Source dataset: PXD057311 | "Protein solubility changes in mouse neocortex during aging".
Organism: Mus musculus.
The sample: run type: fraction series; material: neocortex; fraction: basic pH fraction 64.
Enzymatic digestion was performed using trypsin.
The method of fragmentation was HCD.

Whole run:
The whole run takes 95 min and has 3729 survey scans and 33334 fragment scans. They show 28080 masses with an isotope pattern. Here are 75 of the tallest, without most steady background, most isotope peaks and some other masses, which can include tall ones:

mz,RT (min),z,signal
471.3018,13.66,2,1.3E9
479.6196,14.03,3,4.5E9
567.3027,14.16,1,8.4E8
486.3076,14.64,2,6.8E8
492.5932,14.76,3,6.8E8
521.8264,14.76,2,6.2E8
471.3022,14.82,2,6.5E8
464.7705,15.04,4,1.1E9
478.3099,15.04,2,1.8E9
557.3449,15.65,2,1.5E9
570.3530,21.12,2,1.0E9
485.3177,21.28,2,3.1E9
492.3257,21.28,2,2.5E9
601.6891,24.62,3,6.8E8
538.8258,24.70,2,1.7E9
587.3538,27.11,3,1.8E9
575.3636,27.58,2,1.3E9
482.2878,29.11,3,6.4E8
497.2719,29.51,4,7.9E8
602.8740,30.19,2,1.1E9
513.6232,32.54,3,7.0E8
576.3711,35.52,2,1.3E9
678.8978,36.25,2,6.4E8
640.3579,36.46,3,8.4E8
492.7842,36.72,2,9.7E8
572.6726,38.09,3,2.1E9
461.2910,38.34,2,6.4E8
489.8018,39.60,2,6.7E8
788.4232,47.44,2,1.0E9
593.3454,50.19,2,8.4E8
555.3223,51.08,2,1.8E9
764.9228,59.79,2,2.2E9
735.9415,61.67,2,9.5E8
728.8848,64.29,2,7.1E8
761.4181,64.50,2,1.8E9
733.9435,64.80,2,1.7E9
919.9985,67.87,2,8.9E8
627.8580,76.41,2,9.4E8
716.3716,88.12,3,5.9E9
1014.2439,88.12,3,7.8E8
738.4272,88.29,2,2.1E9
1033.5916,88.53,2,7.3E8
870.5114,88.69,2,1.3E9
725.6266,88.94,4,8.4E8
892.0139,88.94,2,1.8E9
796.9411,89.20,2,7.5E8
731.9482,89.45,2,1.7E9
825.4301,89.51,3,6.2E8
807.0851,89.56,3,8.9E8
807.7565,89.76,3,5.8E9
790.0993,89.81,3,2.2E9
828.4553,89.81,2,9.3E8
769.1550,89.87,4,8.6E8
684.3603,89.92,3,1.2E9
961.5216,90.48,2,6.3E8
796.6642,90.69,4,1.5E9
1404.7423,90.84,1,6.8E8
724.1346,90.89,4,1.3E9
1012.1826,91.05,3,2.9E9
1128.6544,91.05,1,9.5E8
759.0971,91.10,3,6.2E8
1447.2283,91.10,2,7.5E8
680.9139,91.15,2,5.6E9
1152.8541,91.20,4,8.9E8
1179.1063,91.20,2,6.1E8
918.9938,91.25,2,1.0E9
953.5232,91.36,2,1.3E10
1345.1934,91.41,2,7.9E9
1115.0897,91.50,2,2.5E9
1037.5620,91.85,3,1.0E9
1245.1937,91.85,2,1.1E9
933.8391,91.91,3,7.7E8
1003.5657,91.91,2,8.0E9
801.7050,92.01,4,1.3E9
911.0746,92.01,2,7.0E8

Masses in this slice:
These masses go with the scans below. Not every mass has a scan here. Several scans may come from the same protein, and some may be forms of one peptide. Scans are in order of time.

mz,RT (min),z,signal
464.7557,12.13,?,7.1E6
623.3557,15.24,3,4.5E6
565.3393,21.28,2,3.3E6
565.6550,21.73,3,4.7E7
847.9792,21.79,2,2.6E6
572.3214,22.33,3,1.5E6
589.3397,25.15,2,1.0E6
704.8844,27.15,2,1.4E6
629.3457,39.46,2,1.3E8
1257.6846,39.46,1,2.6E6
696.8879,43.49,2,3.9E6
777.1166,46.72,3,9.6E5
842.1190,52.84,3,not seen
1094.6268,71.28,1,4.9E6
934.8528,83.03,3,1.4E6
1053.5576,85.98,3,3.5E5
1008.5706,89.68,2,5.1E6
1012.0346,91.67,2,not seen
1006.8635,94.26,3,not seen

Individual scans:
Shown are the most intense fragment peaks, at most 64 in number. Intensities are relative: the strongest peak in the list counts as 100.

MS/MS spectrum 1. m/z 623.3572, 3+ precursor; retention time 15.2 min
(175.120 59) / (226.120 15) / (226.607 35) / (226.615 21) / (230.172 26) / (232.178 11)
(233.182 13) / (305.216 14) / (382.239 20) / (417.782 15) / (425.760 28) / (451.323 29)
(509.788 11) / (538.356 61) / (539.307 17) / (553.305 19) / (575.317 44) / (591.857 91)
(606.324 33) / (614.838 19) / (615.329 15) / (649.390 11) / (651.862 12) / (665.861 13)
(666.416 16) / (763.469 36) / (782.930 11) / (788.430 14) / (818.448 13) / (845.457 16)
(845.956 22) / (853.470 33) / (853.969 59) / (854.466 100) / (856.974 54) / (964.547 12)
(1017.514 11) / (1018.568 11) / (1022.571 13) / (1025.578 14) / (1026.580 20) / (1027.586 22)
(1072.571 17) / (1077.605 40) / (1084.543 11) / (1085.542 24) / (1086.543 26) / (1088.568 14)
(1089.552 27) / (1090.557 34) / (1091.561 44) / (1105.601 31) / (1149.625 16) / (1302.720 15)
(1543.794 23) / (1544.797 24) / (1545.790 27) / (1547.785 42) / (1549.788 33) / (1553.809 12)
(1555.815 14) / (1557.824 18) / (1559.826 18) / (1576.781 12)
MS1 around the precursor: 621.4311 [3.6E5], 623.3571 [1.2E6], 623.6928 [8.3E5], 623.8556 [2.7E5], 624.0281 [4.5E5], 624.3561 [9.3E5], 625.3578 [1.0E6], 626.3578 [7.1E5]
Candidate: (tmtpro)-QRESVGGSPQSK(tmtpro) (confidence 99%)
Source protein: Dematin (Dmtn, Q9WV69)
Fragment ions:
| m/z | ion |
|---|---|
| 305.216 | whole tag |
| 382.239 | y4++ |
| 451.323 | y1+ |
| 509.788 | b7++ |
| 538.356 | y2+ |
| 553.305 | b8++ |
| 649.390 | y3-NH3+ |
| 665.861 | b10++ |
| 666.416 | y3+ |
| 763.469 | y4+ |
| 788.430 | b4-NH3+ |
| 964.547 | y7+ |
| 1018.568 | b7+ |
| 1077.605 | a8+ |
| 1088.568 | b8-NH3+ |
| 1105.601 | b8+ |

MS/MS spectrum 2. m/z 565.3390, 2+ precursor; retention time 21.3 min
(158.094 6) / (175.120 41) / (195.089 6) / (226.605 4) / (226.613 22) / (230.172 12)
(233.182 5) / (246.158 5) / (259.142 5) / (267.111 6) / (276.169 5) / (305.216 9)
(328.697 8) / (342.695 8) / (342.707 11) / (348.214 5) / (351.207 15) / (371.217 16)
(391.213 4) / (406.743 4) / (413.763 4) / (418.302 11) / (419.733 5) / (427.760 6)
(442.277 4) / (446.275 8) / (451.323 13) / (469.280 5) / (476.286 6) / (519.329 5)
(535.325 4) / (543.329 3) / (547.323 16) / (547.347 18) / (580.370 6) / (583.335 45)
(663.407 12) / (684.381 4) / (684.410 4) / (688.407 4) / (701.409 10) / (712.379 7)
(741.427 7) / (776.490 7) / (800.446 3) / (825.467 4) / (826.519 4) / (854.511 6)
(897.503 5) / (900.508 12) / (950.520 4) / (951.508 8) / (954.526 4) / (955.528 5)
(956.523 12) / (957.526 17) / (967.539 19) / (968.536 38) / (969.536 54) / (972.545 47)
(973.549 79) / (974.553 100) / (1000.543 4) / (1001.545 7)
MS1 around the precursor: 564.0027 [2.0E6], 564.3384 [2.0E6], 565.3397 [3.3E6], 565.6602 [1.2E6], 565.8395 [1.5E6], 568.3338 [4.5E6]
Candidate: (tmtpro)-LEHGLTR (confidence 99%)
Source protein: Syndetin (Vps50, Q8CI71)
Fragment ions:
| m/z | ion |
|---|---|
| 158.094 | y1-NH3+ |
| 175.120 | y1+ |
| 259.142 | y2-NH3+ |
| 276.169 | y2+ |
| 305.216 | whole tag |
| 371.217 | b4++ |
| 418.302 | b1+ |
| 427.760 | b5++ |
| 446.275 | y4+ |
| 469.280 | b6-H2O++ |
| 547.347 | b2+ |
| 583.335 | y5+ |
| 684.410 | b3+ |
| 712.379 | y6+ |
| 741.427 | b4+ |
| 826.519 | a5+ |
| 854.511 | b5+ |

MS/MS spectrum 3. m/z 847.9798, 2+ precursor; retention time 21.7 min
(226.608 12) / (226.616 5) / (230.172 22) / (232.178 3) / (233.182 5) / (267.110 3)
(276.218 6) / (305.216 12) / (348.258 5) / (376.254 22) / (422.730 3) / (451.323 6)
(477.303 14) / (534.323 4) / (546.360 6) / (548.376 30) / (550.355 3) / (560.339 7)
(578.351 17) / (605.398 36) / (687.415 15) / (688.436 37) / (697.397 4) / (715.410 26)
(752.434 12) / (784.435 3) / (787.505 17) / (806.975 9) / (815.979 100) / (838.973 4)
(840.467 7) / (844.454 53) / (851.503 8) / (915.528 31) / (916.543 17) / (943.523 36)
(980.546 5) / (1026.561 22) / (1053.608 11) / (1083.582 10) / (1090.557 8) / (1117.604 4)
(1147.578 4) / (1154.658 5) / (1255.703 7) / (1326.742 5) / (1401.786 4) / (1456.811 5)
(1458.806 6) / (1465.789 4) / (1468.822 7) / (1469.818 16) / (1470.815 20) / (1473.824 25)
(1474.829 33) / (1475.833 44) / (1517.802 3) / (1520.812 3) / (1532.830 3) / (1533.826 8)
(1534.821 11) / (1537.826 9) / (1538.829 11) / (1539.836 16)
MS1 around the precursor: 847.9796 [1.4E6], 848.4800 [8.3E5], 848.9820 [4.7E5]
Candidate: (tmtpro)-ATTHEVM(ox)GPK(tmtpro) (confidence 99%)
Source protein: Clathrin coat assembly protein AP180 (Snap91, Q61548)
Fragment ions:
| m/z | ion |
|---|---|
| 305.216 | whole tag |
| 348.258 | a1+ |
| 376.254 | b1+ |
| 422.730 | b5++ |
| 451.323 | y1+ |
| 477.303 | b2+ |
| 548.376 | y2+ |
| 550.355 | a3+ |
| 560.339 | b3-H2O+ |
| 578.351 | b3+ |
| 605.398 | y3+ |
| 687.415 | a4+ |
| 688.436 | y4-CH4SO+ |
| 697.397 | b4-H2O+ |
| 715.410 | b4+ |
| 752.434 | y4+ |
| 787.505 | y5-CH4SO+ |
| 815.979 | precursor-CH4SO++ |
| 838.973 | precursor-H2O++ |
| 844.454 | b5+ |
| 851.503 | y5+ |
| 915.528 | a6+ |
| 916.543 | y6-CH4SO+ |
| 943.523 | b6+ |
| 980.546 | y6+ |
| 1026.561 | b7-CH4SO+ |
| 1053.608 | y7-CH4SO+ |
| 1083.582 | b8-CH4SO+ |
| 1090.557 | b7+ |
| 1117.604 | y7+ |
| 1147.578 | b8+ |
| 1154.658 | y8-CH4SO+ |
| 1255.703 | y9-CH4SO+ |

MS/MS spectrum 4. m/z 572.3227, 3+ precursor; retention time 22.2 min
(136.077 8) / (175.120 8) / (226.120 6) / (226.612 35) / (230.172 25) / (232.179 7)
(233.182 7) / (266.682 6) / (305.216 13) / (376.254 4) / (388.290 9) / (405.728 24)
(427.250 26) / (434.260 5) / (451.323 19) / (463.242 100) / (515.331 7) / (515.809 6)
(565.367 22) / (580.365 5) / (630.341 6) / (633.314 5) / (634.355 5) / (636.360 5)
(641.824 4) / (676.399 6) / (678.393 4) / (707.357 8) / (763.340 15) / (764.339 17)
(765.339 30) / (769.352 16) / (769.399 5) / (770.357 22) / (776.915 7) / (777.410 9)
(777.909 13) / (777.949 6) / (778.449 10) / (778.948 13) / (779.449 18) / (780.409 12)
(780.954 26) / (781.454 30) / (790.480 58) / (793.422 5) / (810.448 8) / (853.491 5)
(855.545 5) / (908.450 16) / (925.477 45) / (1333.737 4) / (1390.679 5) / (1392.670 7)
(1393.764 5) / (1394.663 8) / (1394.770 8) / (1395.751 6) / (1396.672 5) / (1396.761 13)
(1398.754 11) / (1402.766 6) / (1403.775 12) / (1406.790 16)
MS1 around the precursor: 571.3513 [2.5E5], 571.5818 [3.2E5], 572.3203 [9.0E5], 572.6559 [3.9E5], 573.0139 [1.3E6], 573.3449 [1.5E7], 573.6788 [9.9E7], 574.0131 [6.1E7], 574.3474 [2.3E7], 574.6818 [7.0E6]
Candidate: (tmtpro)-ARYDDPQNK(tmtpro) (confidence 99%)
Source protein: Ankyrin repeat domain 34A (Ankrd34a, B2RW11)
Fragment ions:
| m/z | ion |
|---|---|
| 136.077 | imm Y |
| 266.682 | b2++ |
| 305.216 | whole tag |
| 376.254 | b1+ |
| 405.728 | b4++ |
| 451.323 | y1+ |
| 463.242 | b5++ |
| 515.331 | b2-NH3+ |
| 565.367 | y2+ |
| 676.399 | y3-NH3+ |
| 678.393 | b3-NH3+ |
| 790.480 | y4+ |
| 793.422 | b4-NH3+ |
| 810.448 | b4+ |
| 908.450 | b5-NH3+ |
| 925.477 | b5+ |

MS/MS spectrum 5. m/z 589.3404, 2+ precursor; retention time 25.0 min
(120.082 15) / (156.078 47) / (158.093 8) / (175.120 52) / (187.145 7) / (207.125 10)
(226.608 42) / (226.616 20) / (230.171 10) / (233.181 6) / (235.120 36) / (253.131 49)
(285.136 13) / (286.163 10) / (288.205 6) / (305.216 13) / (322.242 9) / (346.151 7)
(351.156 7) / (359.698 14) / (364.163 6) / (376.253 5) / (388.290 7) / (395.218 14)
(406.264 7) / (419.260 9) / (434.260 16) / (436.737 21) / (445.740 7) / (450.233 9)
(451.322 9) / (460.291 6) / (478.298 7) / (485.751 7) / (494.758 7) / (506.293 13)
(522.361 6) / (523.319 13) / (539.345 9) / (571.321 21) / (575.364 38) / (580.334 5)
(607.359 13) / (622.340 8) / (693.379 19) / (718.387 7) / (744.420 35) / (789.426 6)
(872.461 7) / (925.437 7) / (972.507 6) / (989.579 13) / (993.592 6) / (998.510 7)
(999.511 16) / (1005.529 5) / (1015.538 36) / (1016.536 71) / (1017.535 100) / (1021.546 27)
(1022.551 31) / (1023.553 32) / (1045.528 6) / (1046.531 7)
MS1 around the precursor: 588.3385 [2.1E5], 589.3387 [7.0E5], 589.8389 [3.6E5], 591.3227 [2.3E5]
Candidate: (tmtpro)-EHFATIR (confidence 99%)
Source protein: Serine/threonine-protein kinase TAO1 (Taok1, Q5F2E8)
Fragment ions:
| m/z | ion |
|---|---|
| 120.082 | imm F |
| 158.093 | y1-NH3+ |
| 175.120 | y1+ |
| 288.205 | y2+ |
| 305.216 | whole tag |
| 395.218 | b4++ |
| 406.264 | a1+ |
| 434.260 | b1+ |
| 436.737 | b5-H2O++ |
| 445.740 | b5++ |
| 460.291 | y4+ |
| 571.321 | b2+ |
| 580.334 | precursor-H2O++ |
| 607.359 | y5+ |
| 718.387 | b3+ |
| 744.420 | y6+ |
| 789.426 | b4+ |
| 872.461 | b5-H2O+ |

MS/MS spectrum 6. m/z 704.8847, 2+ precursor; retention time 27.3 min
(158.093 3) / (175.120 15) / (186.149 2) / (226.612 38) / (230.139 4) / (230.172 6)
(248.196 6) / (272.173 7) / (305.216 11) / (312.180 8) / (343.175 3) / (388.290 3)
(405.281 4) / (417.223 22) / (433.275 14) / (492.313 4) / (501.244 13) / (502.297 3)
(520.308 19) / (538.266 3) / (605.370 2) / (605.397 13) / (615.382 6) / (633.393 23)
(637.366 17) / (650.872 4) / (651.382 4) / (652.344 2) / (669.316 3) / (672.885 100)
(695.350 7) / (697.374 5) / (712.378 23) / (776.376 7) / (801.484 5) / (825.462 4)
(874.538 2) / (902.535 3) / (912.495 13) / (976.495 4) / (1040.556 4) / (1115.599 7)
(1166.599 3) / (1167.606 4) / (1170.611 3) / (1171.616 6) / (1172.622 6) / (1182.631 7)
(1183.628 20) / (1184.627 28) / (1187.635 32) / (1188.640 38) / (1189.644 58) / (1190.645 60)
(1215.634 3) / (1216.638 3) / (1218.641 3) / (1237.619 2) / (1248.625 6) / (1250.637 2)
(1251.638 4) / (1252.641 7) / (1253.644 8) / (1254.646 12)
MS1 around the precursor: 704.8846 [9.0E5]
Candidate: (tmtpro)-QSIPATM(ox)NAR (confidence 99%)
Source protein: Tenascin-R (Tnr, Q8BYI9)
Fragment ions:
| m/z | ion |
|---|---|
| 158.093 | y1-NH3+ |
| 175.120 | y1+ |
| 305.216 | whole tag |
| 343.175 | y3-NH3+ |
| 405.281 | a1+ |
| 433.275 | b1+ |
| 492.313 | a2+ |
| 502.297 | b2-H2O+ |
| 520.308 | b2+ |
| 605.397 | a3+ |
| 615.382 | b3-H2O+ |
| 633.393 | b3+ |
| 672.885 | precursor-CH4SO++ |
| 712.378 | y7-CH4SO+ |
| 776.376 | y7+ |
| 801.484 | b5+ |
| 825.462 | y8-CH4SO+ |
| 874.538 | a6+ |
| 902.535 | b6+ |
| 912.495 | y9-CH4SO+ |
| 976.495 | y9+ |
| 1216.638 | b9-H2O+ |

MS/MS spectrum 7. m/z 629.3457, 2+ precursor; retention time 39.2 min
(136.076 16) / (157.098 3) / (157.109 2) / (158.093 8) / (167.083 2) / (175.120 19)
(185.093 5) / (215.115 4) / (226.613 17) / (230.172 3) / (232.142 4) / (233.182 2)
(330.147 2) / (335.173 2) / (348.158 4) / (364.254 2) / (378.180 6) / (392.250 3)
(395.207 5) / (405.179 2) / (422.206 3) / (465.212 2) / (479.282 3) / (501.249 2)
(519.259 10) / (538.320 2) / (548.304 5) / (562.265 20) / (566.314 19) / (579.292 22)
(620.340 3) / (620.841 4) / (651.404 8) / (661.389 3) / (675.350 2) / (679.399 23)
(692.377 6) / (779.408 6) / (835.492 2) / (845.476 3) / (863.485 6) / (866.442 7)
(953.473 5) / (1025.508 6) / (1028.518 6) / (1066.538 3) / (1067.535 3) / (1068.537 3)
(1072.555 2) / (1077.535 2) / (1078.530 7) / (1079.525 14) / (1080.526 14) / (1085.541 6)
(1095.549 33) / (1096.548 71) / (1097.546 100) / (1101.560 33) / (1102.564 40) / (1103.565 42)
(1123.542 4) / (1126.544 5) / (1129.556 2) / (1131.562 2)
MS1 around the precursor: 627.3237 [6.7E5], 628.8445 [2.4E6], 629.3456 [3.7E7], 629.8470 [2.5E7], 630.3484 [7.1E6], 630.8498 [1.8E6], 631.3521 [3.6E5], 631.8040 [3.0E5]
Candidate: (tmtpro)-SSSLPSYGR (confidence 99%)
Source protein: Dematin (Dmtn, Q9WV69)
Fragment ions:
| m/z | ion |
|---|---|
| 136.076 | imm Y |
| 157.109 | y1-H2O+ |
| 158.093 | y1-NH3+ |
| 175.120 | y1+ |
| 215.115 | y2-NH3+ |
| 232.142 | y2+ |
| 330.147 | int PSY-H2O |
| 348.158 | int PSY |
| 364.254 | a1+ |
| 378.180 | y3-NH3+ |
| 392.250 | b1+ |
| 395.207 | y3+ |
| 405.179 | int PSYG |
| 465.212 | y4-NH3+ |
| 479.282 | b2+ |
| 538.320 | a3+ |
| 548.304 | b3-H2O+ |
| 562.265 | y5-NH3+ |
| 566.314 | b3+ |
| 579.292 | y5+ |
| 620.340 | precursor-H2O++ |
| 620.841 | precursor-H2O++ M+1 |
| 651.404 | a4+ |
| 661.389 | b4-H2O+ |
| 675.350 | y6-NH3+ |
| 679.399 | b4+ |
| 692.377 | y6+ |
| 779.408 | y7+ |
| 835.492 | a6+ |
| 845.476 | b6-H2O+ |
| 863.485 | b6+ |
| 866.442 | y8+ |

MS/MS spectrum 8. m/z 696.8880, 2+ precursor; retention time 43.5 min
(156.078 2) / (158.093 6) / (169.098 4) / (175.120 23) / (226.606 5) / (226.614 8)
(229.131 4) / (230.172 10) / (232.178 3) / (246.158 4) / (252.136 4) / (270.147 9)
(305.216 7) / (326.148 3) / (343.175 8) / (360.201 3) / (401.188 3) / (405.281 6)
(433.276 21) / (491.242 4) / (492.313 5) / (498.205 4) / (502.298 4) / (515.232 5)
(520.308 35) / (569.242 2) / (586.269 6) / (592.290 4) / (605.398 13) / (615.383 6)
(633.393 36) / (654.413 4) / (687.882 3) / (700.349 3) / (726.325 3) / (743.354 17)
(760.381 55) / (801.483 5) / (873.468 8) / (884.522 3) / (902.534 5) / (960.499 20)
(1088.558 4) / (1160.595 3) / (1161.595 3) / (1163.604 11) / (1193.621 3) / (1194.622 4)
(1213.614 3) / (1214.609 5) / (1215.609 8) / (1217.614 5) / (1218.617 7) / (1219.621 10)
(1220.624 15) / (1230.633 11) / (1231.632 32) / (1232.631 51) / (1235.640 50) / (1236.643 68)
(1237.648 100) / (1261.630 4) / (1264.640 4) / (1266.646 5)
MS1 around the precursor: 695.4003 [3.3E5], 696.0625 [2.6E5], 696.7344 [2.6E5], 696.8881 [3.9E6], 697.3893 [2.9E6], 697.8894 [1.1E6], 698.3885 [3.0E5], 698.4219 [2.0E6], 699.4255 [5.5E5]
Relative to scan 6, this peptide measures about 15.99 Da lighter. Recurring here: scan 6's b1+, b2+, b3+, b5+, b6+ and y1+. Shifted by that mass: that scan's y7+ to 760.381, y9+ to 960.499.
Candidate: (tmtpro)-QSIPATMNAR (confidence 99%)
Source protein: Tenascin-R (Tnr, Q8BYI9)
Fragment ions:
| m/z | ion |
|---|---|
| 158.093 | y1-NH3+ |
| 175.120 | y1+ |
| 229.131 | y2-NH3+ |
| 246.158 | y2+ |
| 252.136 | int PAT-H2O |
| 270.147 | int PAT |
| 305.216 | whole tag |
| 343.175 | y3-NH3+ |
| 360.201 | y3+ |
| 401.188 | int PATM |
| 405.281 | a1+ |
| 433.276 | b1+ |
| 491.242 | y4+ |
| 492.313 | a2+ |
| 502.298 | b2-H2O+ |
| 515.232 | int PATMN |
| 520.308 | b2+ |
| 586.269 | int PATMNA |
| 592.290 | y5+ |
| 605.398 | a3+ |
| 615.383 | b3-H2O+ |
| 633.393 | b3+ |
| 687.882 | precursor-H2O++ |
| 743.354 | y7-NH3+ |
| 760.381 | y7+ |
| 801.483 | b5+ |
| 873.468 | y8+ |
| 884.522 | b6-H2O+ |
| 902.534 | b6+ |
| 960.499 | y9+ |

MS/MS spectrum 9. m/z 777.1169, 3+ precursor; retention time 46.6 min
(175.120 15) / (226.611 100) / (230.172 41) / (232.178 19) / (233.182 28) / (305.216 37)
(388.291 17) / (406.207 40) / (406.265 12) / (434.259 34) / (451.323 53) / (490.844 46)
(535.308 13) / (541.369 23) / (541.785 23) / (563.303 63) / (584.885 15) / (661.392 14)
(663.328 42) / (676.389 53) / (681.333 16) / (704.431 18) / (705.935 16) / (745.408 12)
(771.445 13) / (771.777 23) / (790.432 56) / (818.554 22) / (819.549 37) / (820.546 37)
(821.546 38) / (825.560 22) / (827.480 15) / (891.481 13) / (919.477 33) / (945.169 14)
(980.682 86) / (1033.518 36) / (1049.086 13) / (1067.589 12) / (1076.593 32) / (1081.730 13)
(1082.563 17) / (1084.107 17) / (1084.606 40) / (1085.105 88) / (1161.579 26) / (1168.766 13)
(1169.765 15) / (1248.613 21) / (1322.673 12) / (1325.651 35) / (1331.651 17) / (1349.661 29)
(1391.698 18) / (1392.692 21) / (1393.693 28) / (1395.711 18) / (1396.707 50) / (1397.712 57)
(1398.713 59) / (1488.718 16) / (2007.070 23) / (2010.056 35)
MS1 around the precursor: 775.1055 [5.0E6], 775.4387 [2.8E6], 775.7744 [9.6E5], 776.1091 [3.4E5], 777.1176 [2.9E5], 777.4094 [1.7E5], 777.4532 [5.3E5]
Candidate: (tmtpro)-EELNENQSTPK(tmtpro)K(tmtpro) (confidence 99%)
Source protein: Serine/threonine-protein kinase TAO1 (Taok1, Q5F2E8)
Fragment ions:
| m/z | ion |
|---|---|
| 305.216 | whole tag |
| 406.265 | a1+ |
| 434.259 | b1+ |
| 451.323 | y1+ |
| 490.844 | y3++ |
| 535.308 | a2+ |
| 541.369 | y4++ |
| 563.303 | b2+ |
| 584.885 | y5++ |
| 676.389 | b3+ |
| 705.935 | y7++ |
| 771.445 | precursor-NH3+++ |
| 771.777 | precursor-NH3+++ M+1 |
| 790.432 | b4+ |
| 827.480 | y9++ |
| 891.481 | a5+ |
| 919.477 | b5+ |
| 980.682 | y3+ |
| 1033.518 | b6+ |
| 1081.730 | y4+ |
| 1161.579 | b7+ |
| 1168.766 | y5+ |
| 1169.765 | y5+ M+1 |
| 1248.613 | b8+ |
| 1331.651 | b9-H2O+ |
| 1349.661 | b9+ |

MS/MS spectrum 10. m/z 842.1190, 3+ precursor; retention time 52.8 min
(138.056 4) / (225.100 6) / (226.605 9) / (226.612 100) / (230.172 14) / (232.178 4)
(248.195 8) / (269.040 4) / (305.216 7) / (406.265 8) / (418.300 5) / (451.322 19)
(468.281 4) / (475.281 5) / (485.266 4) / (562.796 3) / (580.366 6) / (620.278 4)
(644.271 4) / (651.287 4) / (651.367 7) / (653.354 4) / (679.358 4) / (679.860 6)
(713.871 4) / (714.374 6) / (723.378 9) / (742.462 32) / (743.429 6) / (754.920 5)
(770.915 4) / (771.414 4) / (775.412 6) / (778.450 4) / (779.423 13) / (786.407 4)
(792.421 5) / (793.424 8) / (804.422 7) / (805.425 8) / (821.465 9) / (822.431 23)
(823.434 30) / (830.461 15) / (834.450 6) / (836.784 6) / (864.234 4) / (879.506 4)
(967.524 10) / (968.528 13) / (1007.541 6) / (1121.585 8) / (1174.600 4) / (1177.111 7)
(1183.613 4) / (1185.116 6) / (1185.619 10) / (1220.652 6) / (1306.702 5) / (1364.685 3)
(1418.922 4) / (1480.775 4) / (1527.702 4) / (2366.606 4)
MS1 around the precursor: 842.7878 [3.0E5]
Candidate: (tmtpro)-TSSAQVEGGVHSLHSYEK(tmtpro) (confidence 99%)
Source protein: Inosine-5'-monophosphate dehydrogenase 2 (Impdh2, P24547)
Fragment ions:
| m/z | ion |
|---|---|
| 305.216 | whole tag |
| 406.265 | b1+ |
| 451.322 | y1+ |
| 475.281 | b2-H2O+ |
| 580.366 | y2+ |
| 651.367 | b4+ |
| 679.358 | b11++ |
| 713.871 | b12-H2O++ |
| 714.374 | b12-H2O++ M+1 |
| 743.429 | y3+ |
| 779.423 | b5+ |
| 830.461 | y4+ |
| 967.524 | y5+ |
| 968.528 | y5+ M+1 |
| 1007.541 | b7+ |
| 1121.585 | b9+ |
| 1220.652 | b10+ |

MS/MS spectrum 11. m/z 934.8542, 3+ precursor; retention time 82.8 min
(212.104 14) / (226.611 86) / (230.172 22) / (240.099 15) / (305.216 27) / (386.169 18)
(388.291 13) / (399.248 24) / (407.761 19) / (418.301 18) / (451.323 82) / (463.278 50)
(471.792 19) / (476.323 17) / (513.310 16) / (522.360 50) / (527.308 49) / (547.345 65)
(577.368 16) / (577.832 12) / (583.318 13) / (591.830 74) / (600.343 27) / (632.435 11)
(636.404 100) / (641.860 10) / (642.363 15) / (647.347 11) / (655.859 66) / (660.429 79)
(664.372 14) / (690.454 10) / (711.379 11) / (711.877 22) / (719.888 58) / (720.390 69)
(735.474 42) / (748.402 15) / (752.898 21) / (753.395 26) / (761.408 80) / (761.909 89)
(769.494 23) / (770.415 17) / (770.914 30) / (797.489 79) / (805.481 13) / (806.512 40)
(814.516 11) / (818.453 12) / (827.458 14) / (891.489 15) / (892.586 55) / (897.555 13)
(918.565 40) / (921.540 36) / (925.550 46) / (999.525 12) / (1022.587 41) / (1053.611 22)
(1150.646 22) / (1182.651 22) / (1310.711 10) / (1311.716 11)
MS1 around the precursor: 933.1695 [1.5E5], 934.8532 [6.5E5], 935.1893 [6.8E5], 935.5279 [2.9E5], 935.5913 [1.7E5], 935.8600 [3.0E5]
Candidate: (tmtpro)-LELHQQEQQTLQTDAVNAK(tmtpro) (confidence 99%)
Source protein: Transmembrane and coiled-coil domain protein 3 (Tmcc3, Q8R310)
Fragment ions:
| m/z | ion |
|---|---|
| 305.216 | whole tag |
| 386.169 | int QQE |
| 399.248 | b4++ |
| 418.301 | b1+ |
| 451.323 | y1+ |
| 463.278 | b5++ |
| 522.360 | y2+ |
| 527.308 | b6++ |
| 547.345 | b2+ |
| 583.318 | b7-NH3++ |
| 591.830 | b7++ |
| 632.435 | a3+ |
| 636.404 | y3+ |
| 647.347 | b8-NH3++ |
| 655.859 | b8++ |
| 660.429 | b3+ |
| 711.379 | b9-NH3++ |
| 719.888 | b9++ |
| 720.390 | b9++ M+1 |
| 735.474 | y4+ |
| 761.408 | b10-H2O++ |
| 761.909 | b10-H2O++ M+1 |
| 769.494 | a4+ |
| 770.415 | b10++ |
| 770.914 | b10++ M+1 |
| 797.489 | b4+ |
| 806.512 | y5+ |
| 897.555 | a5+ |
| 921.540 | y6+ |
| 925.550 | b5+ |
| 1022.587 | y7+ |
| 1053.611 | b6+ |
| 1150.646 | y8+ |
| 1182.651 | b7+ |
| 1310.711 | b8+ |
| 1311.716 | b8+ M+1 |

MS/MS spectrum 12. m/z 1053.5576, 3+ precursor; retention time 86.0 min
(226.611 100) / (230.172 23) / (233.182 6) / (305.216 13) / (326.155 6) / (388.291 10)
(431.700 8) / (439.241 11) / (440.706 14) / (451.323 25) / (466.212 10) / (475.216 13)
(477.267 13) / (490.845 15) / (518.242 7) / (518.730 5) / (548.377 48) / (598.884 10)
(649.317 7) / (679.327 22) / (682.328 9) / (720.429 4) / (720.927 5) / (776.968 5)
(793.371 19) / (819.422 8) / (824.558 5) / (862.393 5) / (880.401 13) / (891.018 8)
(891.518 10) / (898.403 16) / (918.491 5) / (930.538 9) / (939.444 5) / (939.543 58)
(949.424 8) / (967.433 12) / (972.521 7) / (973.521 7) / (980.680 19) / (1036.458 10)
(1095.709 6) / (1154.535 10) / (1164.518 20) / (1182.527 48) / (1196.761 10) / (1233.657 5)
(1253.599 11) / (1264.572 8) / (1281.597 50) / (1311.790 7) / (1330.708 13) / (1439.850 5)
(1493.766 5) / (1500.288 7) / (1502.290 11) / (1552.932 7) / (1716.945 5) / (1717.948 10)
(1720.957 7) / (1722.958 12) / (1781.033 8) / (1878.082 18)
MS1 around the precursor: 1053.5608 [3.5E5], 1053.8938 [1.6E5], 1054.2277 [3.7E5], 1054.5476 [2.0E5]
Candidate: (tmtpro)-GDSDNSSSQVPPMLQDTDK(tmtpro)PK(tmtpro) (confidence 99%)
Source protein: Protein LYRIC (Mtdh, Q80WJ7)
Fragment ions:
| m/z | ion |
|---|---|
| 305.216 | whole tag |
| 326.155 | int PPM |
| 439.241 | int PPML |
| 451.323 | y1+ |
| 477.267 | b2+ |
| 490.845 | y3++ |
| 548.377 | y2+ |
| 598.884 | y5++ |
| 679.327 | b4+ |
| 682.328 | int PPMLQD |
| 720.429 | y7++ |
| 720.927 | y7++ M+1 |
| 776.968 | y8++ |
| 793.371 | b5+ |
| 862.393 | b6-H2O+ |
| 880.401 | b6+ |
| 891.018 | y10++ |
| 891.518 | y10++ M+1 |
| 930.538 | y11-H2O++ |
| 939.444 | a7+ |
| 939.543 | y11++ |
| 949.424 | b7-H2O+ |
| 967.433 | b7+ |
| 980.680 | y3+ |
| 1036.458 | b8-H2O+ |
| 1095.709 | y4+ |
| 1154.535 | a9+ |
| 1164.518 | b9-H2O+ |
| 1182.527 | b9+ |
| 1196.761 | y5+ |
| 1253.599 | a10+ |
| 1264.572 | b10-NH3+ |
| 1281.597 | b10+ |
| 1311.790 | y6+ |
| 1439.850 | y7+ |
| 1552.932 | y8+ |
| 1781.033 | y10+ |
| 1878.082 | y11+ |

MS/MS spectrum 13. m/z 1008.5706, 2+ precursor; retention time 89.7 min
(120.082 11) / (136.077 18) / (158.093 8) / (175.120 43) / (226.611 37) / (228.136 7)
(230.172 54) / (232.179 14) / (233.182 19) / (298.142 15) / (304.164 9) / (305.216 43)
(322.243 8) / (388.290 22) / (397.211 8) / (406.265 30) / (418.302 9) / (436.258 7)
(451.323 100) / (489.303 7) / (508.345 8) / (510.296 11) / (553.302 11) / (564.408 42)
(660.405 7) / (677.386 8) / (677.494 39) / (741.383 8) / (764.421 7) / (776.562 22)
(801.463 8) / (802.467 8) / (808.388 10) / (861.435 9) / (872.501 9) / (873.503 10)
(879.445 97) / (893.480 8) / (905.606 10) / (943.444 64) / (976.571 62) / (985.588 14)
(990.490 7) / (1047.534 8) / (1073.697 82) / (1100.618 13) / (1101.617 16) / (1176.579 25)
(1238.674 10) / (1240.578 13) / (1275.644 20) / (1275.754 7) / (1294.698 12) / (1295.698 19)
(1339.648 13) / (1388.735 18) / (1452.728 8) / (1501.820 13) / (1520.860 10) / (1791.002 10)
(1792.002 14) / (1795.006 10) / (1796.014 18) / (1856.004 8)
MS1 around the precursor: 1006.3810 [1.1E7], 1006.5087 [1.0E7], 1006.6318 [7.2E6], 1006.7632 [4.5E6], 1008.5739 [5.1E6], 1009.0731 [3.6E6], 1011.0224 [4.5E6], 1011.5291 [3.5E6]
Candidate: (tmtpro)-TM(ox)STSDPAEVLIK(tmtpro) (confidence 99%)
Source protein: Protein LYRIC (Mtdh, Q80WJ7)
Fragment ions:
| m/z | ion |
|---|---|
| 298.142 | int PAE |
| 305.216 | whole tag |
| 397.211 | int PAEV |
| 406.265 | b1+ |
| 451.323 | y1+ |
| 489.303 | b2-CH4SO+ |
| 510.296 | int PAEVL |
| 553.302 | b2+ |
| 564.408 | y2+ |
| 677.386 | b4-CH4SO+ |
| 677.494 | y3+ |
| 741.383 | b4+ |
| 764.421 | b5-CH4SO+ |
| 776.562 | y4+ |
| 879.445 | b6-CH4SO+ |
| 905.606 | y5+ |
| 943.444 | b6+ |
| 976.571 | precursor-CH4SO++ |
| 1047.534 | b8-CH4SO+ |
| 1073.697 | y7+ |
| 1176.579 | b9-CH4SO+ |
| 1240.578 | b9+ |
| 1275.644 | b10-CH4SO+ |
| 1275.754 | y9+ |
| 1339.648 | b10+ |
| 1388.735 | b11-CH4SO+ |
| 1452.728 | b11+ |
| 1501.820 | b12-CH4SO+ |

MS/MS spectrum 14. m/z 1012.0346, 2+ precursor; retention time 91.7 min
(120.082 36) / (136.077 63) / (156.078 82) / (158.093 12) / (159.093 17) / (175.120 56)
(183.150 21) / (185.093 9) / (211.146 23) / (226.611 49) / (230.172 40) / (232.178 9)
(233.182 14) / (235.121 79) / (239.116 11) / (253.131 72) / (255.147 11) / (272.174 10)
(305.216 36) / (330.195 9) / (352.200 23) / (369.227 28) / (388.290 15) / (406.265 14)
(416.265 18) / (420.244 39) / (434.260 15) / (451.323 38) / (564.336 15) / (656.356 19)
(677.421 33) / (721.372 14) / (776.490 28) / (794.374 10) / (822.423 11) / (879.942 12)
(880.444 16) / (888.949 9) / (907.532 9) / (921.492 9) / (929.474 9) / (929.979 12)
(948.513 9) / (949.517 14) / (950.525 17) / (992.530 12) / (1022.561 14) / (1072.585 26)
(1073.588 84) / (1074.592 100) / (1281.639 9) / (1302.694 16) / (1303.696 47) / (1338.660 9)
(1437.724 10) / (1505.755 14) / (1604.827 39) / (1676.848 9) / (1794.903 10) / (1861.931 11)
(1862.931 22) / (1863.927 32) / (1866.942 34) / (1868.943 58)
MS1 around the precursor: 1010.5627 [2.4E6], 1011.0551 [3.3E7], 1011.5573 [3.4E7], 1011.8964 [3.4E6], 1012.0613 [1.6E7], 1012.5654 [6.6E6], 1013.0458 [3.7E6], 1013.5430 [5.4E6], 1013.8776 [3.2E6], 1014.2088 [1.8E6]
Candidate: (tmtpro)-DVSDTVAFVEWTPPR (confidence 99%)
Source protein: Tenascin-R (Tnr, Q8BYI9)
Fragment ions:
| m/z | ion |
|---|---|
| 120.082 | imm F |
| 158.093 | y1-NH3+ |
| 159.093 | imm W |
| 175.120 | y1+ |
| 255.147 | y2-NH3+ |
| 272.174 | y2+ |
| 305.216 | whole tag |
| 352.200 | y3-NH3+ |
| 369.227 | y3+ |
| 420.244 | b1+ |
| 656.356 | y5+ |
| 721.372 | b4+ |
| 822.423 | b5+ |
| 921.492 | b6+ |
| 992.530 | b7+ |
| 1302.694 | y11+ |

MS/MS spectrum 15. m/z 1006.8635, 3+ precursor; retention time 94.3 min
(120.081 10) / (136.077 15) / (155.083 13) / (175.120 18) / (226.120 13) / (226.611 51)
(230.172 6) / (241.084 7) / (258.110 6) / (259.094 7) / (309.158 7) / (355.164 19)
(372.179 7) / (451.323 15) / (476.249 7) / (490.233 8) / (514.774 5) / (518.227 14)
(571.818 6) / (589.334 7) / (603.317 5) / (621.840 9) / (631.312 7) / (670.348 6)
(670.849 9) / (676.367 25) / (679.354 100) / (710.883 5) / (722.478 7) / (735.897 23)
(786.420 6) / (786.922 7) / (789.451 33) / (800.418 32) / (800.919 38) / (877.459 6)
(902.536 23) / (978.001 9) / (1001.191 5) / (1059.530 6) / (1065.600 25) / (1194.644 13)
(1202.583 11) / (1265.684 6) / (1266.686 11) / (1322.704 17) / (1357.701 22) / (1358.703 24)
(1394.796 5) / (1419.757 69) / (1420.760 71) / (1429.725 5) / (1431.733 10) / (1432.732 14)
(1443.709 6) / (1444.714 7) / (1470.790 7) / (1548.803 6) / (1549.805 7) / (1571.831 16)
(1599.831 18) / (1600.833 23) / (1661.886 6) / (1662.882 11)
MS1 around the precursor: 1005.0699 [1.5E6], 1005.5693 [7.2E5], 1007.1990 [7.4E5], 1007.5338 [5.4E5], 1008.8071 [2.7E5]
Candidate: (tmtpro)-DRTSYTLTDLEPGAEYIISITAER (confidence 99%)
Source protein: Tenascin-R (Tnr, Q8BYI9)
Fragment ions:
| m/z | ion |
|---|---|
| 136.077 | imm Y |
| 155.083 | int PG |
| 175.120 | y1+ |
| 226.120 | int PGA |
| 258.110 | int GAE |
| 355.164 | int EPGA |
| 476.249 | y4+ |
| 514.774 | b6++ |
| 518.227 | int PGAEY |
| 589.334 | y5+ |
| 621.840 | b8++ |
| 631.312 | int PGAEYI |
| 670.348 | b9-H2O++ |
| 670.849 | b9-H2O++ M+1 |
| 676.367 | y6+ |
| 679.354 | b9++ |
| 735.897 | b10++ |
| 789.451 | y7+ |
| 800.418 | b11++ |
| 800.919 | b11++ M+1 |
| 877.459 | b13++ |
| 902.536 | y8+ |
| 1001.191 | precursor-NH3+++ |
| 1065.600 | y9+ |
| 1194.644 | y10+ |
| 1265.684 | y11+ |
| 1322.704 | y12+ |
| 1357.701 | b9+ |
| 1358.703 | b9+ M+1 |
| 1419.757 | y13+ |
| 1420.760 | y13+ M+1 |
| 1470.790 | b10+ |
| 1548.803 | y14+ |
| 1549.805 | y14+ M+1 |
| 1571.831 | a11+ |
| 1599.831 | b11+ |
| 1600.833 | b11+ M+1 |
| 1661.886 | y15+ |
| 1662.882 | y15+ M+1 |

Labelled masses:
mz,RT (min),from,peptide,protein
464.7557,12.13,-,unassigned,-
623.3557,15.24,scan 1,(tmtpro)-QRESVGGSPQSK(tmtpro),Dmtn
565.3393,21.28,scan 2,(tmtpro)-LEHGLTR,Vps50
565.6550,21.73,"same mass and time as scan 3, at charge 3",(tmtpro)-ATTHEVM(ox)GPK(tmtpro),Snap91
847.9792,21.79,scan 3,(tmtpro)-ATTHEVM(ox)GPK(tmtpro),Snap91
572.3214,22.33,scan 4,(tmtpro)-ARYDDPQNK(tmtpro),Ankrd34a
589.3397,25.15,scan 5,(tmtpro)-EHFATIR,Taok1
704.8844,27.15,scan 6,(tmtpro)-QSIPATM(ox)NAR,Tnr
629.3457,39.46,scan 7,(tmtpro)-SSSLPSYGR,Dmtn
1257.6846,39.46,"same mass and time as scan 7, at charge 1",(tmtpro)-SSSLPSYGR,Dmtn
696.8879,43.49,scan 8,(tmtpro)-QSIPATMNAR,Tnr
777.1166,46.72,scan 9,(tmtpro)-EELNENQSTPK(tmtpro)K(tmtpro),Taok1
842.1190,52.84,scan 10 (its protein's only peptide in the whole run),(tmtpro)-TSSAQVEGGVHSLHSYEK(tmtpro),Impdh2 (rests on one peptide)
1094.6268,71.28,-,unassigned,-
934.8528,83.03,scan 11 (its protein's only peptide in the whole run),(tmtpro)-LELHQQEQQTLQTDAVNAK(tmtpro),Tmcc3 (rests on one peptide)
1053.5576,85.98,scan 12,(tmtpro)-GDSDNSSSQVPPMLQDTDK(tmtpro)PK(tmtpro),Mtdh
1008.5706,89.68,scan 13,(tmtpro)-TM(ox)STSDPAEVLIK(tmtpro),Mtdh
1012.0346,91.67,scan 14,(tmtpro)-DVSDTVAFVEWTPPR,Tnr
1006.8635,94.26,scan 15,(tmtpro)-DRTSYTLTDLEPGAEYIISITAER,Tnr

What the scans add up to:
- Scans 1 and 7: 2 peptides of Dematin (Dmtn, Q9WV69). These scans cover residues 149-160 and 287-295 of its 405 residues.
- Scans 5 and 9: 2 peptides of Serine/threonine-protein kinase TAO1 (Taok1, Q5F2E8). These scans cover residues 436-442 and 568-579 of its 1001 residues.
- Scans 6, 8, 14 and 15: 3 peptides of Tenascin-R (Tnr, Q8BYI9). These scans cover residues 514-528, 674-683 and 735-758 of its 1358 residues.
- Scans 12 and 13: 2 peptides of Protein LYRIC (Mtdh, Q80WJ7). These scans cover residues 489-501 and 524-544 of its 579 residues.